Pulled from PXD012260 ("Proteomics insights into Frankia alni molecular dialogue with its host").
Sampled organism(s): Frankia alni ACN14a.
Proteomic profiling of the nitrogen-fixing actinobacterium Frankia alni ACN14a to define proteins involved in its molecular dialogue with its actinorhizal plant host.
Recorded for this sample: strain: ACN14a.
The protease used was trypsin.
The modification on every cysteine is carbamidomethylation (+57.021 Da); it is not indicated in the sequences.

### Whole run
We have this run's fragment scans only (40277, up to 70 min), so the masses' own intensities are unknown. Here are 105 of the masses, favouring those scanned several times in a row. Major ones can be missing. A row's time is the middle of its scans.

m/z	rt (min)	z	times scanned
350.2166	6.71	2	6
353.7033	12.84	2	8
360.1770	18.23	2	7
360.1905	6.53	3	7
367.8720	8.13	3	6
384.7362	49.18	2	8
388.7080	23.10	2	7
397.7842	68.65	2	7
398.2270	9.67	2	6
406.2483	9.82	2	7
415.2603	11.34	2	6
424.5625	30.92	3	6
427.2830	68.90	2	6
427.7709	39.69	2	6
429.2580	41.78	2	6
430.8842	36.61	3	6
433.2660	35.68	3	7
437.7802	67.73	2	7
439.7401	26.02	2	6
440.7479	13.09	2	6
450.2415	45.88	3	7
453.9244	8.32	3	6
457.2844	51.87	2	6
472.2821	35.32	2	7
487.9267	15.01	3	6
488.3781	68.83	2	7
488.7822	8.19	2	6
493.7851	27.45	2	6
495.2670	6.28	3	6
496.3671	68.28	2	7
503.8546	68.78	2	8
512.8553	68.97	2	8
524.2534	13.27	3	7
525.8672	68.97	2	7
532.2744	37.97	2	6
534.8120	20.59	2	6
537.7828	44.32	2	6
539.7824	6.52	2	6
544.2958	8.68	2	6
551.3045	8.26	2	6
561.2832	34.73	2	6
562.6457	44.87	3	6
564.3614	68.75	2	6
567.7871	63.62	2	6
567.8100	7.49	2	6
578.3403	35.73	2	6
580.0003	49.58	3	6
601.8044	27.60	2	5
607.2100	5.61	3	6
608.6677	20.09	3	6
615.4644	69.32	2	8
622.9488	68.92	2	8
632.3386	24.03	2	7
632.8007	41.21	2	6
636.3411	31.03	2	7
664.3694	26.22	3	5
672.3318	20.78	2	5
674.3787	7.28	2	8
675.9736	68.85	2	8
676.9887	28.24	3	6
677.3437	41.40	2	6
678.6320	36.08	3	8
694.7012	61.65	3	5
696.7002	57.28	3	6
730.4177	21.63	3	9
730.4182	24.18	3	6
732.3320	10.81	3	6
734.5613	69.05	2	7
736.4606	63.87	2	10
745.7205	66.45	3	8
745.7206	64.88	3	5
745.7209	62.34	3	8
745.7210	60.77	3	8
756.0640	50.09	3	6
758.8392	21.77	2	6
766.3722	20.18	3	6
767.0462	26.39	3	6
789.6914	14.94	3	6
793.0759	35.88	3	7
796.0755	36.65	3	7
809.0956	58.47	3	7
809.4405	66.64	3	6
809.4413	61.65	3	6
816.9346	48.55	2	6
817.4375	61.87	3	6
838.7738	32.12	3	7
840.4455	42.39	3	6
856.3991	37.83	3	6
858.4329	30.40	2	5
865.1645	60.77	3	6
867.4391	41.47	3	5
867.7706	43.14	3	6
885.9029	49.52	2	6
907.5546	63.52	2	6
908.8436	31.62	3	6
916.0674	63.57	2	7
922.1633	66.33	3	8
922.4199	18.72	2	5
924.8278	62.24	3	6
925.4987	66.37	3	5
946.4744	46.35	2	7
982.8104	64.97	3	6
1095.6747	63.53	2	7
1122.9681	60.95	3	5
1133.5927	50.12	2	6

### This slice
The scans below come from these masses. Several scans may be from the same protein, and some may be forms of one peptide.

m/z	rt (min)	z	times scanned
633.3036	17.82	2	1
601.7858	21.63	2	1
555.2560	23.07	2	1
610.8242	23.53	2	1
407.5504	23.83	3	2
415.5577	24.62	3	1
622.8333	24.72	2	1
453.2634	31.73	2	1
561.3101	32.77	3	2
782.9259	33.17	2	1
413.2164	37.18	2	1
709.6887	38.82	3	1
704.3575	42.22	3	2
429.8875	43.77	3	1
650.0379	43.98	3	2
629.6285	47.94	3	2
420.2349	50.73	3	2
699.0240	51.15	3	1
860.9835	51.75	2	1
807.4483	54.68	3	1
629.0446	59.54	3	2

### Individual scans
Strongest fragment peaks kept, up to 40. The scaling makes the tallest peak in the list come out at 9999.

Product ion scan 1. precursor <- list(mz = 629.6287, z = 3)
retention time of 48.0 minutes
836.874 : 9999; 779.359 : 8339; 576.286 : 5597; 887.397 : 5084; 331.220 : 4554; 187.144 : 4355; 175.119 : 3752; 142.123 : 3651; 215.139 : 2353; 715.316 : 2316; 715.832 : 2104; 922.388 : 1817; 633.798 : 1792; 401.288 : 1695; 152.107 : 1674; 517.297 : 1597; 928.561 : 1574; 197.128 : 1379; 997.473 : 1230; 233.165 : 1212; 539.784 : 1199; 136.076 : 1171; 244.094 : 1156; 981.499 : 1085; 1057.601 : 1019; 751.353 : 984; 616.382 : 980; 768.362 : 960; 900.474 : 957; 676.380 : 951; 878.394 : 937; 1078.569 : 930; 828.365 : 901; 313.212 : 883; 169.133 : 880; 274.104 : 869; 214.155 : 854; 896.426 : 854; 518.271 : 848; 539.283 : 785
Labelled peaks: immonium Y (136.076), y1 (175.119), a2 (187.144), b2-H2O (197.128), b2 (215.139), internal DGA (244.094), internal TDG (274.104), y2-H2O (313.212), y2 (331.220), y9 2+ (576.286), y10 2+ (633.798), y13 2+ (779.359), y14-NH3 2+ (828.365), y14 2+ (836.874), y15-H2O 2+ (878.394), y15 2+ (887.397), y7-NH3 (922.388)
Likeliest peptide: LTDGAYDLVFCDADRR
Confidence in the match: very high, 99%
Source protein: Methyltransferase (O-methyltransferase) (FRAAL6092, Q0RCV8)

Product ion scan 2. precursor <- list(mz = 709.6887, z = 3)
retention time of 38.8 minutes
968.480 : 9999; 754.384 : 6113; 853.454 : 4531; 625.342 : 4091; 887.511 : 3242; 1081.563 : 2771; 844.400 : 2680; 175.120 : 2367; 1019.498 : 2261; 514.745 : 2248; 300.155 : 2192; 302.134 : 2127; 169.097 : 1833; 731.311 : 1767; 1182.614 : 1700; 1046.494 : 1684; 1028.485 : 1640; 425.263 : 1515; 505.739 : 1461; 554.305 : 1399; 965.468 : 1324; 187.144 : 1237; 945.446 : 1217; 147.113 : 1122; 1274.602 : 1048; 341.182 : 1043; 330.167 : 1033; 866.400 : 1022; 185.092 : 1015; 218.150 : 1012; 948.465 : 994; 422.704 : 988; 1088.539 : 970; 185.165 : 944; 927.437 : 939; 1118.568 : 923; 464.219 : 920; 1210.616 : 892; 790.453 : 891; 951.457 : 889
Labelled peaks: y1 (175.120), internal VEA (300.155), internal TID (330.167), b8 2+ (422.704), y3 (425.263), b9-H2O 2+ (464.219), b10-H2O 2+ (514.745), y4 (554.305), y5 (625.342), b7 (731.311), y6 (754.384), b8 (844.400), y7 (853.454), b9-H2O (927.437), b9 (945.446), y8-NH3 (951.457), y8 (968.480), b10-H2O (1028.485), b10 (1046.494), y9 (1081.563), y10 (1182.614), b12 (1274.602)
Likeliest peptide: GM[Oxidation]RPDGTLTTIDVEAEHLR
Confidence in the match: very high, 99%
Source protein: Methyltransferase (O-methyltransferase) (FRAAL6092, Q0RCV8)

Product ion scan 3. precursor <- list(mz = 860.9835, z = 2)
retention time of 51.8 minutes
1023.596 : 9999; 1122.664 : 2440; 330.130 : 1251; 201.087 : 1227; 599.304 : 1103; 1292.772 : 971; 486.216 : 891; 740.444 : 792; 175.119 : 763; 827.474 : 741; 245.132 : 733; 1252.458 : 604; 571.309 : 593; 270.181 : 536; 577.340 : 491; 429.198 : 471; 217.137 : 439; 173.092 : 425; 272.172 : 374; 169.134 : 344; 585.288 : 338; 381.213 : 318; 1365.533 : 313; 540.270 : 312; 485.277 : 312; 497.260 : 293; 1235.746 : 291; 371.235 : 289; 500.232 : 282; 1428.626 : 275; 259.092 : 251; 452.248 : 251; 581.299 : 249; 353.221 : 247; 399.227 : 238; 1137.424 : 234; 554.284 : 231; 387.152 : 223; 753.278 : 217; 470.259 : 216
Labelled peaks: a2 (173.092), y1 (175.119), b2 (201.087), internal EE (259.092), internal VGI (270.181), b3 (330.130), internal PVSP (381.213), internal EVGI (399.227), b4 (429.198), b5 (486.216), a6 (571.309), b6-H2O (581.299), b6 (599.304), y8 (740.444), y9 (827.474), y11 (1023.596), y12 (1122.664), y13 (1235.746), y14 (1292.772)
Likeliest peptide: AEEVGIVPVSPGAGAVLR
Confidence in the match: very high, 99%
Source protein: Methyltransferase (O-methyltransferase) (FRAAL6092, Q0RCV8)

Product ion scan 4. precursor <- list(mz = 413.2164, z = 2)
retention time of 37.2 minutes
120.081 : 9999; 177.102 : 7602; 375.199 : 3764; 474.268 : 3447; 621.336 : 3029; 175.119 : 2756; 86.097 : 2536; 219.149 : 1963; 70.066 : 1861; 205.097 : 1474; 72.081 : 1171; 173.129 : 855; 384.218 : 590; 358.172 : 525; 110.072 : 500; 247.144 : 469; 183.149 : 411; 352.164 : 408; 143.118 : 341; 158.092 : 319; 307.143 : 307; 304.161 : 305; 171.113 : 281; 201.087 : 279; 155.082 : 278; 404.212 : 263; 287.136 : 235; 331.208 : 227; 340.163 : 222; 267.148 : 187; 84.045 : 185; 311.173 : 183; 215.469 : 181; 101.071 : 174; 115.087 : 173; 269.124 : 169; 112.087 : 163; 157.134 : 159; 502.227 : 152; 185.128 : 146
Labelled peaks: immonium V (72.081), immonium E-H2O (84.045), immonium R-NH3 (112.087), immonium F (120.081), internal VA-CO (143.118), y1-NH3 (158.092), internal VA (171.113), y1 (175.119), a2 (177.102), internal AE (201.087), b2 (205.097), internal FV-CO (219.149), internal FV (247.144), y2-NH3 (287.136), y2 (304.161), y5 2+ (311.173), b3 (352.164), y3-NH3 (358.172), y3 (375.199), precursor-H2O 2+ (404.212), y4 (474.268), y5 (621.336)
Likeliest peptide: GFFVAER
Confidence in the match: very high, 99%
Source protein: Mycothiol acetyltransferase (mshD, Q0RS64)

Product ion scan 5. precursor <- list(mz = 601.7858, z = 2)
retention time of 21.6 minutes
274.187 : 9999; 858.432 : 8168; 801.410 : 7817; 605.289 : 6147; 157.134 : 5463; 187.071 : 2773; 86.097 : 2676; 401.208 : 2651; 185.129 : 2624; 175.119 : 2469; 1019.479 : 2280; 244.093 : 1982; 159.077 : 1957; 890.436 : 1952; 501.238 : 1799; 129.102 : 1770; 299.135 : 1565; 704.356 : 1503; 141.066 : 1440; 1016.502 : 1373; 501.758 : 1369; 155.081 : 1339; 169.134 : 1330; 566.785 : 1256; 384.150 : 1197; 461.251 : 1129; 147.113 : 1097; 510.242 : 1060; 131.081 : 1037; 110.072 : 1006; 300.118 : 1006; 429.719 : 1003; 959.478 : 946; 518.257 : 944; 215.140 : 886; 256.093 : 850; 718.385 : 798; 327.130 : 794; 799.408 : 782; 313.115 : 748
Labelled peaks: internal GP (155.081), a2 (159.077), y1 (175.119), b2 (187.071), b3 (244.093), y2 (274.187), b4-H2O (327.130), b5-H2O (384.150), y7 2+ (401.208), y8 2+ (429.719), y4 (518.257), y5 (605.289), y6 (704.356), y7 (801.410), y8 (858.432), y9 (959.478), y10 (1016.502)
Likeliest peptide: ADGTGPVSEDVR
Confidence in the match: very high, 99%
Source protein: Mycothiol acetyltransferase (mshD, Q0RS64)
Probable second peptide in the scan: ALEGDKEWGAK, charge 2, m/z 602.30; its peaks: y1 (147.113), b2 (185.129), y4 (461.251), y6 (718.385), y8 (890.436), y9 (1019.479)

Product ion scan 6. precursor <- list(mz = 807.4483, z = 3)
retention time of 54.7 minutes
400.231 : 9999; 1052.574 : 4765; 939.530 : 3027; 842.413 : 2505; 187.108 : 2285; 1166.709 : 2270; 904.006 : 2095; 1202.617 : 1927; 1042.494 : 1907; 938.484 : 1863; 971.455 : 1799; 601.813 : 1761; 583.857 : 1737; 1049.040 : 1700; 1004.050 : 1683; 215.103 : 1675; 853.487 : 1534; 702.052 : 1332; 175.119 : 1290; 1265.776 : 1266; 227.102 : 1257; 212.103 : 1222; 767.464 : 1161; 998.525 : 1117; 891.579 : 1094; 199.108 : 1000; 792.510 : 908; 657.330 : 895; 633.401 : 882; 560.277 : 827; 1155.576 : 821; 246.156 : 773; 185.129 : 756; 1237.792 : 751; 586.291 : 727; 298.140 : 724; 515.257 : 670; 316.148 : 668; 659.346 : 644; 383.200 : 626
Labelled peaks: y1 (175.119), internal LA (185.129), internal PGG (212.103), y2 (246.156), y4-NH3 (383.200), y4 (400.231), y5 (515.257), b12 2+ (583.857), y6 (586.291), y7 (657.330), b8 (792.510), y9 (842.413), b9 (891.579), y10 (971.455), y11 (1042.494), y12 (1155.576), b12 (1166.709), b13 (1265.776)
Likeliest peptide: LLRPGGVVVFAGVLAEGQAADPGAR
Confidence in the match: very high, 99%
Source protein: Methyltransferase (O-methyltransferase) (FRAAL6092, Q0RCV8)

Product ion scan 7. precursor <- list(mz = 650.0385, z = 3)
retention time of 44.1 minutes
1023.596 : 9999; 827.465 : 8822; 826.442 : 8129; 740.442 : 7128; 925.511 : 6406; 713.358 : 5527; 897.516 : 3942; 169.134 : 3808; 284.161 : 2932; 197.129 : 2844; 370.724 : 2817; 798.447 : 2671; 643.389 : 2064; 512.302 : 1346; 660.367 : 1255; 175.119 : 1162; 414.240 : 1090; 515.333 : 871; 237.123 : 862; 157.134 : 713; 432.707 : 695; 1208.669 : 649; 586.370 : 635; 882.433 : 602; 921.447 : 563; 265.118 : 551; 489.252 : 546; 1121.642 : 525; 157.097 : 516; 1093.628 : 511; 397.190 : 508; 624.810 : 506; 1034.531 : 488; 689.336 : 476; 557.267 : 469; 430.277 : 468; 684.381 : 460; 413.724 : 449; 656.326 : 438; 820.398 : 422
Relative to scan 3, this peptide measures about 227.14 Da heavier. Recurring here: scan 3's y1, y8 and y11. Shifted by that mass: scan 3's b3 to 557.267 (b5 here), b5 to 713.358 (b7 here), b6 to 826.442 (b8 here).
Labelled peaks: internal VG (157.097), internal VP-CO (169.134), y1 (175.119), internal VP (197.129), internal PVS (284.161), y8 2+ (370.724), b8 2+ (413.724), y9 2+ (414.240), y11 2+ (512.302), y5 (515.333), b5 (557.267), y6 (586.370), y7 (643.389), b7 (713.358), y8 (740.442), a8 (798.447), b8 (826.442), a9 (897.516), b9 (925.511), y11 (1023.596), b11 (1121.642), b12 (1208.669)
Likeliest peptide: ARAEEVGIVPVSPGAGAVLR
Confidence in the match: very high, 99%
Source protein: Methyltransferase (O-methyltransferase) (FRAAL6092, Q0RCV8)

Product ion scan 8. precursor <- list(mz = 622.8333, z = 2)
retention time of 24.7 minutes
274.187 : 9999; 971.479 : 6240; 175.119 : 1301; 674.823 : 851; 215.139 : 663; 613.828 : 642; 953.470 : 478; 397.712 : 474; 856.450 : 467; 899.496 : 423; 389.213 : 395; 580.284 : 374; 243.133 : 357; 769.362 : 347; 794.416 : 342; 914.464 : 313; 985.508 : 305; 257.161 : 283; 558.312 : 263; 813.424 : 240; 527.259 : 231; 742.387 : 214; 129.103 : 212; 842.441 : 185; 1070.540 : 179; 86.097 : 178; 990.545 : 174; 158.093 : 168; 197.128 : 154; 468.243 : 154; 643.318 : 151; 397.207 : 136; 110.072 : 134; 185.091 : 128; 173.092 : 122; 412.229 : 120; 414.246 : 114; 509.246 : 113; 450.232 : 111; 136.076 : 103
Labelled peaks: immonium L/I (86.097), y1-NH3 (158.093), internal AT (173.092), y1 (175.119), a2 (215.139), b2 (243.133), y2-NH3 (257.161), y2 (274.187), y3 (389.213), b4-H2O (397.207), b5-H2O (468.243), b10-NH3 2+ (527.259), y10 2+ (558.312), precursor-H2O 2+ (613.828), y5-NH3 (643.318), y6-NH3 (742.387), y7-NH3 (813.424), b8 (856.450), y8-NH3 (914.464), b9-H2O (953.470), b9 (971.479), y9-NH3 (985.508), b10 (1070.540)
Likeliest peptide: ELATAVRDDVR
Confidence in the match: very high, 99%
Source protein: Methyltransferase (O-methyltransferase) (FRAAL6092, Q0RCV8)

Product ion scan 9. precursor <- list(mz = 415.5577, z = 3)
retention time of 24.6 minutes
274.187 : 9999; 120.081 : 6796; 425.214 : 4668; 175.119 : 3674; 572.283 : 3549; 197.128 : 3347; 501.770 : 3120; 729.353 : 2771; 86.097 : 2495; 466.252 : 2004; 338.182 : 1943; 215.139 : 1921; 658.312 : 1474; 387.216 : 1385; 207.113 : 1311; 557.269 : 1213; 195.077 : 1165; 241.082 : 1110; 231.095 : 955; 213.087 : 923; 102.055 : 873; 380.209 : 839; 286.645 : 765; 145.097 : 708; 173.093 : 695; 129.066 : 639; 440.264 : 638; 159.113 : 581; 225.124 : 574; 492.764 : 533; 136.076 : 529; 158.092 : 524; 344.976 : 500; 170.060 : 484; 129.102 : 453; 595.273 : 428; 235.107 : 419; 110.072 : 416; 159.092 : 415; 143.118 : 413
Labelled peaks: immonium L/I (86.097), a1 (102.055), y1-NH3 (158.092), y1 (175.119), a2 (215.139), b2-H2O (225.124), y2 (274.187), y6 2+ (380.209), y8 2+ (466.252), y9-H2O 2+ (492.764), y9 2+ (501.770)
Likeliest peptide: ELATAVRDDVR
Confidence in the match: very high, 99%
Source protein: Methyltransferase (O-methyltransferase) (FRAAL6092, Q0RCV8)

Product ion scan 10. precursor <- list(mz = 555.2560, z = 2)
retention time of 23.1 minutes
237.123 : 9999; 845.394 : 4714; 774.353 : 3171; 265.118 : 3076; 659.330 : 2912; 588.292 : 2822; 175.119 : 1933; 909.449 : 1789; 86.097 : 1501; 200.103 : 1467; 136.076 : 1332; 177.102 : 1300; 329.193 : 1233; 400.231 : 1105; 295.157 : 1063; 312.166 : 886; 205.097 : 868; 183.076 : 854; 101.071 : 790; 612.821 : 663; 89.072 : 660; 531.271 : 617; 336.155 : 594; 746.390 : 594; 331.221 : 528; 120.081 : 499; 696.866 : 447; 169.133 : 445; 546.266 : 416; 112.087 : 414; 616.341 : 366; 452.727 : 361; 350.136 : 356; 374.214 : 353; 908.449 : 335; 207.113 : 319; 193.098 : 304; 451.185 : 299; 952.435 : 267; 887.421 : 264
Labelled peaks: immonium R-NH3 (112.087), immonium Y (136.076), y1 (175.119), a2 (237.123), b2 (265.118), y3-NH3 (312.166), y3 (329.193), b3 (336.155), internal YAD (350.136), y4 (400.231), b4 (451.185), y5 (531.271), y6 (588.292), y7 (659.330), y8 (774.353), y9 (845.394)
Likeliest peptide: TYADAGMAPGR
Confidence in the match: very high, 99%
Source protein: Methyltransferase (O-methyltransferase) (FRAAL6092, Q0RCV8)

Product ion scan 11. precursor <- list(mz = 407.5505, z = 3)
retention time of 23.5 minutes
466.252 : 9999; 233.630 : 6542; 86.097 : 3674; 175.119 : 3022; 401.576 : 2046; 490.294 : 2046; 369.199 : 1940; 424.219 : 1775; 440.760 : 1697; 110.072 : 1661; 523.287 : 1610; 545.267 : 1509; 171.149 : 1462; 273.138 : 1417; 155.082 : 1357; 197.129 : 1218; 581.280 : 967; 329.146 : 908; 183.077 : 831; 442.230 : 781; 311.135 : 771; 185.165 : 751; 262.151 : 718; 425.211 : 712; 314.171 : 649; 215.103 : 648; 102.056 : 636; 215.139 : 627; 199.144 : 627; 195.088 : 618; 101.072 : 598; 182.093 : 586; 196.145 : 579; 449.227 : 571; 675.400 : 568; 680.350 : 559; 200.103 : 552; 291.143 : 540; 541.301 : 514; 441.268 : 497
Labelled peaks: immonium L/I (86.097), a1 (101.072), immonium E (102.056), immonium H (110.072), internal PG (155.082), internal VV-CO (171.149), y1 (175.119), b2-H2O (182.093), b2-NH3 (183.077), internal GH (195.088), internal VV (199.144), b2 (200.103), internal VD (215.103), y4 2+ (233.630), y5 2+ (291.143), b3-H2O (311.135), internal AEI (314.171), b3 (329.146), y3 (369.199), b4-H2O (424.219), internal EIVV (441.268), b4 (442.230), y4-NH3 (449.227), y4 (466.252), b5-H2O (523.287), b5 (541.301), y5 (581.280), y6 (680.350)
Likeliest peptide: QAEIVVDPGHR
Confidence in the match: very high, 99%
Source protein: Mycothiol acetyltransferase (mshD, Q0RS64)

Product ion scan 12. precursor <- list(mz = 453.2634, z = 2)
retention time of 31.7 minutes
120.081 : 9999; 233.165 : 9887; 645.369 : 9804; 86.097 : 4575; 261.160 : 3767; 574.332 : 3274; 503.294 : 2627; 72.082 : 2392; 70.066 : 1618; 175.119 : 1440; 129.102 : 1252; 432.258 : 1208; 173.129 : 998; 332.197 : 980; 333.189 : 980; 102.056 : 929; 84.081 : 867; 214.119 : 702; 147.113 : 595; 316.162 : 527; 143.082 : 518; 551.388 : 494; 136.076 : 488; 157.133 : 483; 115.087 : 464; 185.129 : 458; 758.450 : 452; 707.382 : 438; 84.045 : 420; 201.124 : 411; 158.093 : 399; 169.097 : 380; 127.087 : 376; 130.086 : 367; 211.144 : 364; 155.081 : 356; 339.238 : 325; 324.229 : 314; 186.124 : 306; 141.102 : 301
Labelled peaks: immonium V (72.082), immonium L/I (86.097), internal AA-CO (115.087), immonium F (120.081), internal AA (143.082), internal LA-CO (157.133), y1-NH3 (158.093), y1 (175.119), internal LA (185.129), internal AAA (214.119), a2 (233.165), b2 (261.160), y3-NH3 (316.162), b3 (332.197), y3 (333.189), y4 (432.258), y5 (503.294), y6 (574.332), y7 (645.369), y8 (758.450)
Likeliest peptide: FLAAAVSAR
Confidence in the match: very high, 99%
Source protein: Methyltransferase (O-methyltransferase) (FRAAL6092, Q0RCV8)

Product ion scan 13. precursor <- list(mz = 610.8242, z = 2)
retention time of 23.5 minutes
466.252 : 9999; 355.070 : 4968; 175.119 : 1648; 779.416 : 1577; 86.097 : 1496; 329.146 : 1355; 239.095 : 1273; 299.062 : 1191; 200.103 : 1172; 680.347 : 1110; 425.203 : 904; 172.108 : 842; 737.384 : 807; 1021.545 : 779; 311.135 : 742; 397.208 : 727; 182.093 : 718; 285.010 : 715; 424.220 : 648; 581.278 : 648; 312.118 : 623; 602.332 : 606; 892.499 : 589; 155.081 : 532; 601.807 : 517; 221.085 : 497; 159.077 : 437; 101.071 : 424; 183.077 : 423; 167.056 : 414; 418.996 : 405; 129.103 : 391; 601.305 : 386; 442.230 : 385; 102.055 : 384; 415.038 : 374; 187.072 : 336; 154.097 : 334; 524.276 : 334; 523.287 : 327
The same neutral mass as scan 11, in a different charge state and at about the same time. The peaks in common include scan 11's b2, b3, b4, y1, y4, y5 and y6.
Labelled peaks: immonium L/I (86.097), a1 (101.071), immonium E (102.055), internal PG (155.081), a2 (172.108), y1 (175.119), b2-H2O (182.093), b2-NH3 (183.077), b2 (200.103), b3-H2O (311.135), b3-NH3 (312.118), b3 (329.146), b4-H2O (424.220), b4-NH3 (425.203), b4 (442.230), y4 (466.252), b5-H2O (523.287), b5-NH3 (524.276), y5 (581.278), y6 (680.347), b7-H2O (737.384), y7 (779.416), y8 (892.499), y9 (1021.545)
Likeliest peptide: QAEIVVDPGHR
Confidence in the match: very high, 99%
Source protein: Mycothiol acetyltransferase (mshD, Q0RS64)

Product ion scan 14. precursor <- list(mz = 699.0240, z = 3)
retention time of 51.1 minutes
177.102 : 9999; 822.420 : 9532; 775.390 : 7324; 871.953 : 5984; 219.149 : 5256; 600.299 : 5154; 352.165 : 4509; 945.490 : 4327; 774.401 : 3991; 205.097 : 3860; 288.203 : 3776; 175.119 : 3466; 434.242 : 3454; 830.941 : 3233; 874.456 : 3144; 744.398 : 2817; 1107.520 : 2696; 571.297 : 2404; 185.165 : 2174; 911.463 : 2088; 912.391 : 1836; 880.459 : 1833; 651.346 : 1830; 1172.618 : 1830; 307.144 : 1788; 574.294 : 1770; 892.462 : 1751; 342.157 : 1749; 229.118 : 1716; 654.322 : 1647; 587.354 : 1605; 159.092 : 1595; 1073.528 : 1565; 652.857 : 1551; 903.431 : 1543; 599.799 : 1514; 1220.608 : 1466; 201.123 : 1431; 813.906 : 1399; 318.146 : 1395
Labelled peaks: immonium W (159.092), a2 (177.102), b2 (205.097), internal GFH (342.157), b3 (352.165), y3 (434.242), y4 (571.297), y6 (775.390), y14-NH3 2+ (813.906), y14 2+ (822.420), y15 2+ (871.953), y7 (874.456), y16 2+ (945.490), b10 (1107.520), y10 (1172.618), b11 (1220.608)
Likeliest peptide: GFFVAERDGQLVGFHWTK selected as M+1
Confidence in the match: very high, 99%
Source protein: Mycothiol acetyltransferase (mshD, Q0RS64)

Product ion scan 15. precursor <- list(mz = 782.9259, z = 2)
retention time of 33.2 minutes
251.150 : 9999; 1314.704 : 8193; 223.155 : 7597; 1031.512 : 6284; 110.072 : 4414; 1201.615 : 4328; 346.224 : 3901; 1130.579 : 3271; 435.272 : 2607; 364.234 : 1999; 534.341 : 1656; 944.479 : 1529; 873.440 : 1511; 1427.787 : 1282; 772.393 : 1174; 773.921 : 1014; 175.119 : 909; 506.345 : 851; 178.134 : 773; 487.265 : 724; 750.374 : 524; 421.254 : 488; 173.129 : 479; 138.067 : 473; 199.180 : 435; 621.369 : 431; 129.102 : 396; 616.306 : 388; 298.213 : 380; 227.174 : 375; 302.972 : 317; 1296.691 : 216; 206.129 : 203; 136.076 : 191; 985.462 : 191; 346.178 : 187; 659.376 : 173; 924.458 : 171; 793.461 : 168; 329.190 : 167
Labelled peaks: immonium H (110.072), y1 (175.119), internal LL-CO (199.180), a2 (223.155), internal LL (227.174), b2 (251.150), internal LLA (298.213), y3 (329.190), b3-H2O (346.224), b3 (364.234), b4 (435.272), y5 (487.265), a5 (506.345), b5 (534.341), y6 (616.306), b6 (621.369), y8 (772.393), precursor-H2O 2+ (773.921), b8 (793.461), y9 (873.440), y10 (944.479), y11 (1031.512), y12 (1130.579), y13 (1201.615), y14-H2O (1296.691), y14 (1314.704), y15 (1427.787)
Likeliest peptide: HLLAVSATGVEASGPR
Confidence in the match: very high, 99%
Source protein: Mycothiol acetyltransferase (mshD, Q0RS64)

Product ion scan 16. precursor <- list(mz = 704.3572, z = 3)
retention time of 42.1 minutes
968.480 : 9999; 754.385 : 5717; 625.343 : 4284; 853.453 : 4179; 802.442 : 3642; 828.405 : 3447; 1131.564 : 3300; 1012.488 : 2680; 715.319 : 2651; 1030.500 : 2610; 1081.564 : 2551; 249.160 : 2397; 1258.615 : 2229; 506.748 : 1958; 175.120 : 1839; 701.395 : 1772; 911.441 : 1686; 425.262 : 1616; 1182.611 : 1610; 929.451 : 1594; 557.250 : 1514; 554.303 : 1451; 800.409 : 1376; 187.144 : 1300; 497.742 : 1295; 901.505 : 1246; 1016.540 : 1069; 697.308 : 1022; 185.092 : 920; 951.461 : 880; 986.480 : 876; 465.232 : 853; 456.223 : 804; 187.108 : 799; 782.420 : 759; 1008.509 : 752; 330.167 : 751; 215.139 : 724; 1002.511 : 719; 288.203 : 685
Compared with scan 2, the neutral mass is about 15.99 Da lighter. The peaks in common include that scan's y3, y4, y5, y6, y7, y8, y9 and y10. Shifted by that mass: scan 2's b7 to 715.319, b8 to 828.405, b9 to 929.451, b10 to 1030.500, b12 to 1258.615.
Labelled peaks: y1 (175.120), internal TL-CO (187.144), internal TL (215.139), y2 (288.203), internal TID (330.167), y3 (425.262), b9-H2O 2+ (456.223), b9 2+ (465.232), b10-H2O 2+ (506.748), y4 (554.303), b5 (557.250), y5 (625.343), b7-H2O (697.308), b7 (715.319), y6 (754.385), a8 (800.409), b8 (828.405), y7 (853.453), b9-H2O (911.441), b9 (929.451), y8-NH3 (951.461), y8 (968.480), b10-H2O (1012.488), b10 (1030.500), y9 (1081.564), y10 (1182.611), b12 (1258.615)
Likeliest peptide: GMRPDGTLTTIDVEAEHLR
Confidence in the match: very high, 99%
Source protein: Methyltransferase (O-methyltransferase) (FRAAL6092, Q0RCV8)
Probable second peptide in the scan: LYDDVTGQELVR, charge 2, m/z 704.36; its peaks: y6 (701.395), y7 (802.442), y8 (901.505), y9 (1016.540), y10 (1131.564)

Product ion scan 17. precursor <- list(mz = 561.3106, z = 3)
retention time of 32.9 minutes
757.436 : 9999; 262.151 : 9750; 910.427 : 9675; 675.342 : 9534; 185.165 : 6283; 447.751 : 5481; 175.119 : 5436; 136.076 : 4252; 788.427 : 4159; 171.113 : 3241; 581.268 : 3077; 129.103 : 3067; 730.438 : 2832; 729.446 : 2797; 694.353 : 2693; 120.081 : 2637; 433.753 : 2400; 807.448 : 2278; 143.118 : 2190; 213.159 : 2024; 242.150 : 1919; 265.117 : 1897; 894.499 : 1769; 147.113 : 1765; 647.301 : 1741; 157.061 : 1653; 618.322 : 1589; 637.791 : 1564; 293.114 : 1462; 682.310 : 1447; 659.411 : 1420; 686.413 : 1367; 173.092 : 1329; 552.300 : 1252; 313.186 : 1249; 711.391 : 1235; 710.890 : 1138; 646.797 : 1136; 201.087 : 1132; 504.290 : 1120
Labelled peaks: immonium Y (136.076), internal LG-CO (143.118), internal LG (171.113), y1 (175.119), internal IV-CO (185.165), internal IV (213.159), internal GAL (242.150), y2 (262.151), b8 2+ (447.751), b9 2+ (504.290), y6 (618.322), y7 (675.342), b14 2+ (710.890), b14 2+ M+1 (711.391), a7 (729.446), b7 (757.436), y8 (788.427), b8 (894.499)
Likeliest peptide: RPIVGYAHLGGALDSR
Confidence in the match: high, 90%
Source protein: Mycothiol acetyltransferase (mshD, Q0RS64)

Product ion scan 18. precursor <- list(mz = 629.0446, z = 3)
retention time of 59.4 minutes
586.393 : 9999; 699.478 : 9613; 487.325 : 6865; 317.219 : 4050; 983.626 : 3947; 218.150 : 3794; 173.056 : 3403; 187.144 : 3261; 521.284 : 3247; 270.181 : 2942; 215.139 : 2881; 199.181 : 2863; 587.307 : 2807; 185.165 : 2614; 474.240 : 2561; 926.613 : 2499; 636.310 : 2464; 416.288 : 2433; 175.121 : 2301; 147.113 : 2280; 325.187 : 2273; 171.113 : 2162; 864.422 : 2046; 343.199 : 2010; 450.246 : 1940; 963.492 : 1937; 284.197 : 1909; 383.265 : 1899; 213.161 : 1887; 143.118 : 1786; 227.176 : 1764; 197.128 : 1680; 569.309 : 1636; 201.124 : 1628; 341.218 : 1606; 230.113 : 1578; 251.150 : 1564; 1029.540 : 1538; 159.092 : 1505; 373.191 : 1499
Labelled peaks: internal GL-CO (143.118), y1 (147.113), internal GL (171.113), internal LV-CO (185.165), a2 (187.144), b2-H2O (197.128), internal LL-CO (199.181), y2-NH3 (201.124), internal LV (213.161), b2 (215.139), y2 (218.150), internal LL (227.176), internal TQ (230.113), internal VAV (270.181), internal GLL (284.197), y3 (317.219), b3-H2O (325.187), internal GGLL (341.218), b3 (343.199), internal QML (373.191), internal GLLV (383.265), y4 (416.288), b4 (474.240), y5 (487.325), b5-H2O (569.309), y6 (586.393), y7 (699.478), y10 (926.613), y11 (983.626)
Likeliest peptide: LTQMLLTTGGGLLVAVVAK
Confidence in the match: very high, 99%
Source protein: Methyltransferase (O-methyltransferase) (FRAAL6092, Q0RCV8)
Probable second peptide in the scan: DGAEWIHLVDLDAAFGR, charge 3, m/z 628.98; its peaks: b2 (173.056), y1 (175.121), y4 (450.246), y5 (521.284), y6 (636.310), y8 (864.422), y9 (963.492)

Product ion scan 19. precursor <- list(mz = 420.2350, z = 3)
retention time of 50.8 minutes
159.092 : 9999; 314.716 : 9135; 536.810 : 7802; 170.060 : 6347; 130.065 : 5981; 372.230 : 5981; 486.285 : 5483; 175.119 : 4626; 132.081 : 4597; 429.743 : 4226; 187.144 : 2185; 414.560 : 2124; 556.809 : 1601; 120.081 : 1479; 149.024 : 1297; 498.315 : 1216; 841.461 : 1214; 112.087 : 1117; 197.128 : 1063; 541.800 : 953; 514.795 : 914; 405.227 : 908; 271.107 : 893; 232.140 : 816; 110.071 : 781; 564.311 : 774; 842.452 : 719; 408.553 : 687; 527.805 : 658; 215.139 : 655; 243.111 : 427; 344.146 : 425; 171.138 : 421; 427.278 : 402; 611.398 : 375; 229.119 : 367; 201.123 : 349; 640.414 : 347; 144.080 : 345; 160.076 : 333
Labelled peaks: immonium R-NH3 (112.087), immonium W (159.092), y1 (175.119), internal TL-CO (187.144), internal TL-H2O (197.128), internal LD-CO (201.123), internal TL (215.139), internal LD (229.119), y5 2+ (314.716), internal LDD (344.146), y6 2+ (372.230), precursor-NH3 3+ (414.560), y3-NH3 (427.278), y7 2+ (429.743), y8 2+ (486.285), y4-NH3 (498.315), y9-H2O 2+ (527.805), y9 2+ (536.810), y5-NH3 (611.398), y7-NH3 (841.461)
Likeliest peptide: WTLDDLALRR
Confidence in the match: very high, 99%
Source protein: Mycothiol acetyltransferase (mshD, Q0RS64)

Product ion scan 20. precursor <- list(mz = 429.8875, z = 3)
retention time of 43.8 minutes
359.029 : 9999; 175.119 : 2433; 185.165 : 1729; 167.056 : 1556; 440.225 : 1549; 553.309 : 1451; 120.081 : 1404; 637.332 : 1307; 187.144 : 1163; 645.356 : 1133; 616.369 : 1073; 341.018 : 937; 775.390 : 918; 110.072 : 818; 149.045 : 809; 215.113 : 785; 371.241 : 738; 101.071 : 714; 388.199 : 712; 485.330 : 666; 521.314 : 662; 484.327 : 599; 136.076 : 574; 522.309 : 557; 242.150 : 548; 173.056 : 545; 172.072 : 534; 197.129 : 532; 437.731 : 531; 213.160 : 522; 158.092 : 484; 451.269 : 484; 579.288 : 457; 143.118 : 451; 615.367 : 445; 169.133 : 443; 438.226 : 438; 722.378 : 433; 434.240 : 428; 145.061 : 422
Labelled peaks: immonium Q (101.071), immonium H (110.072), immonium F (120.081), a2 (145.061), b2 (173.056), y6 2+ (388.199), y3 (434.240), y7 2+ (437.731), y6 (775.390)
Likeliest peptide: DGQLVGFHWTK
Confidence in the match: high, 90%
Source protein: Mycothiol acetyltransferase (mshD, Q0RS64)

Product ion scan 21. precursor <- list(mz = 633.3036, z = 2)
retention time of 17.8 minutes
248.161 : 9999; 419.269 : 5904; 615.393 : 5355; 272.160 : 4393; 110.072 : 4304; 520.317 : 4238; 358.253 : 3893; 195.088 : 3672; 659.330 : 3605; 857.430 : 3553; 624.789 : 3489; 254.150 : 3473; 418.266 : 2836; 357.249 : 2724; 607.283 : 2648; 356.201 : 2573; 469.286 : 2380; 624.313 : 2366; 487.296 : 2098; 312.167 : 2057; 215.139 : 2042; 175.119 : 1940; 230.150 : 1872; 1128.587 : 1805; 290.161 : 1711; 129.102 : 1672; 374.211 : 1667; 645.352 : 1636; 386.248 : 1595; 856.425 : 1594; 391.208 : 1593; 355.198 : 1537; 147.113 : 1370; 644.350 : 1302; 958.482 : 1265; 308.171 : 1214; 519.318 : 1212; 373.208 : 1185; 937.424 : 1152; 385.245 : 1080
Against scan 10, the neutral mass is about 156.10 Da heavier. Recurring here: scan 10's y1 and y7. Moved by the same mass: scan 10's b4 to 607.283 (b5 here).
Labelled peaks: y1 (175.119), y3-NH3 (312.167), b5 (607.283), precursor-H2O 2+ (624.313), precursor-NH3 2+ (624.789), y7 (659.330), b9 (937.424)
Likeliest peptide: RTYADAGMAPGR
Confidence in the match: high, 90%
Source protein: Methyltransferase (O-methyltransferase) (FRAAL6092, Q0RCV8)

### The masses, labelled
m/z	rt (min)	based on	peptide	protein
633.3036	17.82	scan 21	RTYADAGMAPGR	Methyltransferase (O-methyltransferase) (Q0RCV8)
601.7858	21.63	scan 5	ADGTGPVSEDVR	mshD
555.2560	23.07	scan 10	TYADAGMAPGR	Methyltransferase (O-methyltransferase) (Q0RCV8)
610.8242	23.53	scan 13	QAEIVVDPGHR	mshD
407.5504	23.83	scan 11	QAEIVVDPGHR	mshD
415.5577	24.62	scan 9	ELATAVRDDVR	Methyltransferase (O-methyltransferase) (Q0RCV8)
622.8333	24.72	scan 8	ELATAVRDDVR	Methyltransferase (O-methyltransferase) (Q0RCV8)
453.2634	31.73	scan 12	FLAAAVSAR	Methyltransferase (O-methyltransferase) (Q0RCV8)
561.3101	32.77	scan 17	RPIVGYAHLGGALDSR	mshD
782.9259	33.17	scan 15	HLLAVSATGVEASGPR	mshD
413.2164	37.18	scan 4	GFFVAER	mshD
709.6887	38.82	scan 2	GM[Oxidation]RPDGTLTTIDVEAEHLR	Methyltransferase (O-methyltransferase) (Q0RCV8)
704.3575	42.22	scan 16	GMRPDGTLTTIDVEAEHLR	Methyltransferase (O-methyltransferase) (Q0RCV8)
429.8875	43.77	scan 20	DGQLVGFHWTK	mshD
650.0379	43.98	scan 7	ARAEEVGIVPVSPGAGAVLR	Methyltransferase (O-methyltransferase) (Q0RCV8)
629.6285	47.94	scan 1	LTDGAYDLVFCDADRR	Methyltransferase (O-methyltransferase) (Q0RCV8)
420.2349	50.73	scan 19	WTLDDLALRR	mshD
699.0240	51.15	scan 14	GFFVAERDGQLVGFHWTK selected as M+1	mshD
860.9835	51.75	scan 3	AEEVGIVPVSPGAGAVLR	Methyltransferase (O-methyltransferase) (Q0RCV8)
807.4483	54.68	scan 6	LLRPGGVVVFAGVLAEGQAADPGAR	Methyltransferase (O-methyltransferase) (Q0RCV8)
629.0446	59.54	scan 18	LTQMLLTTGGGLLVAVVAK	Methyltransferase (O-methyltransferase) (Q0RCV8)

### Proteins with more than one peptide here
- Scans 1, 2, 3, 6, 7, 8, 9, 10, 12, 16, 18 and 21: 10 peptides of Methyltransferase (O-methyltransferase) (FRAAL6092, Q0RCV8). These scans cover residues 31-59, 78-96, 100-111, 126-141, 153-177 and 186-215 of its 220 residues.
- Scans 4, 5, 11, 13, 14, 15, 17, 19 and 20: 8 peptides of Mycothiol acetyltransferase (mshD, Q0RS64). These scans cover residues 38-49, 63-105, 207-216 and 225-242 of its 333 residues.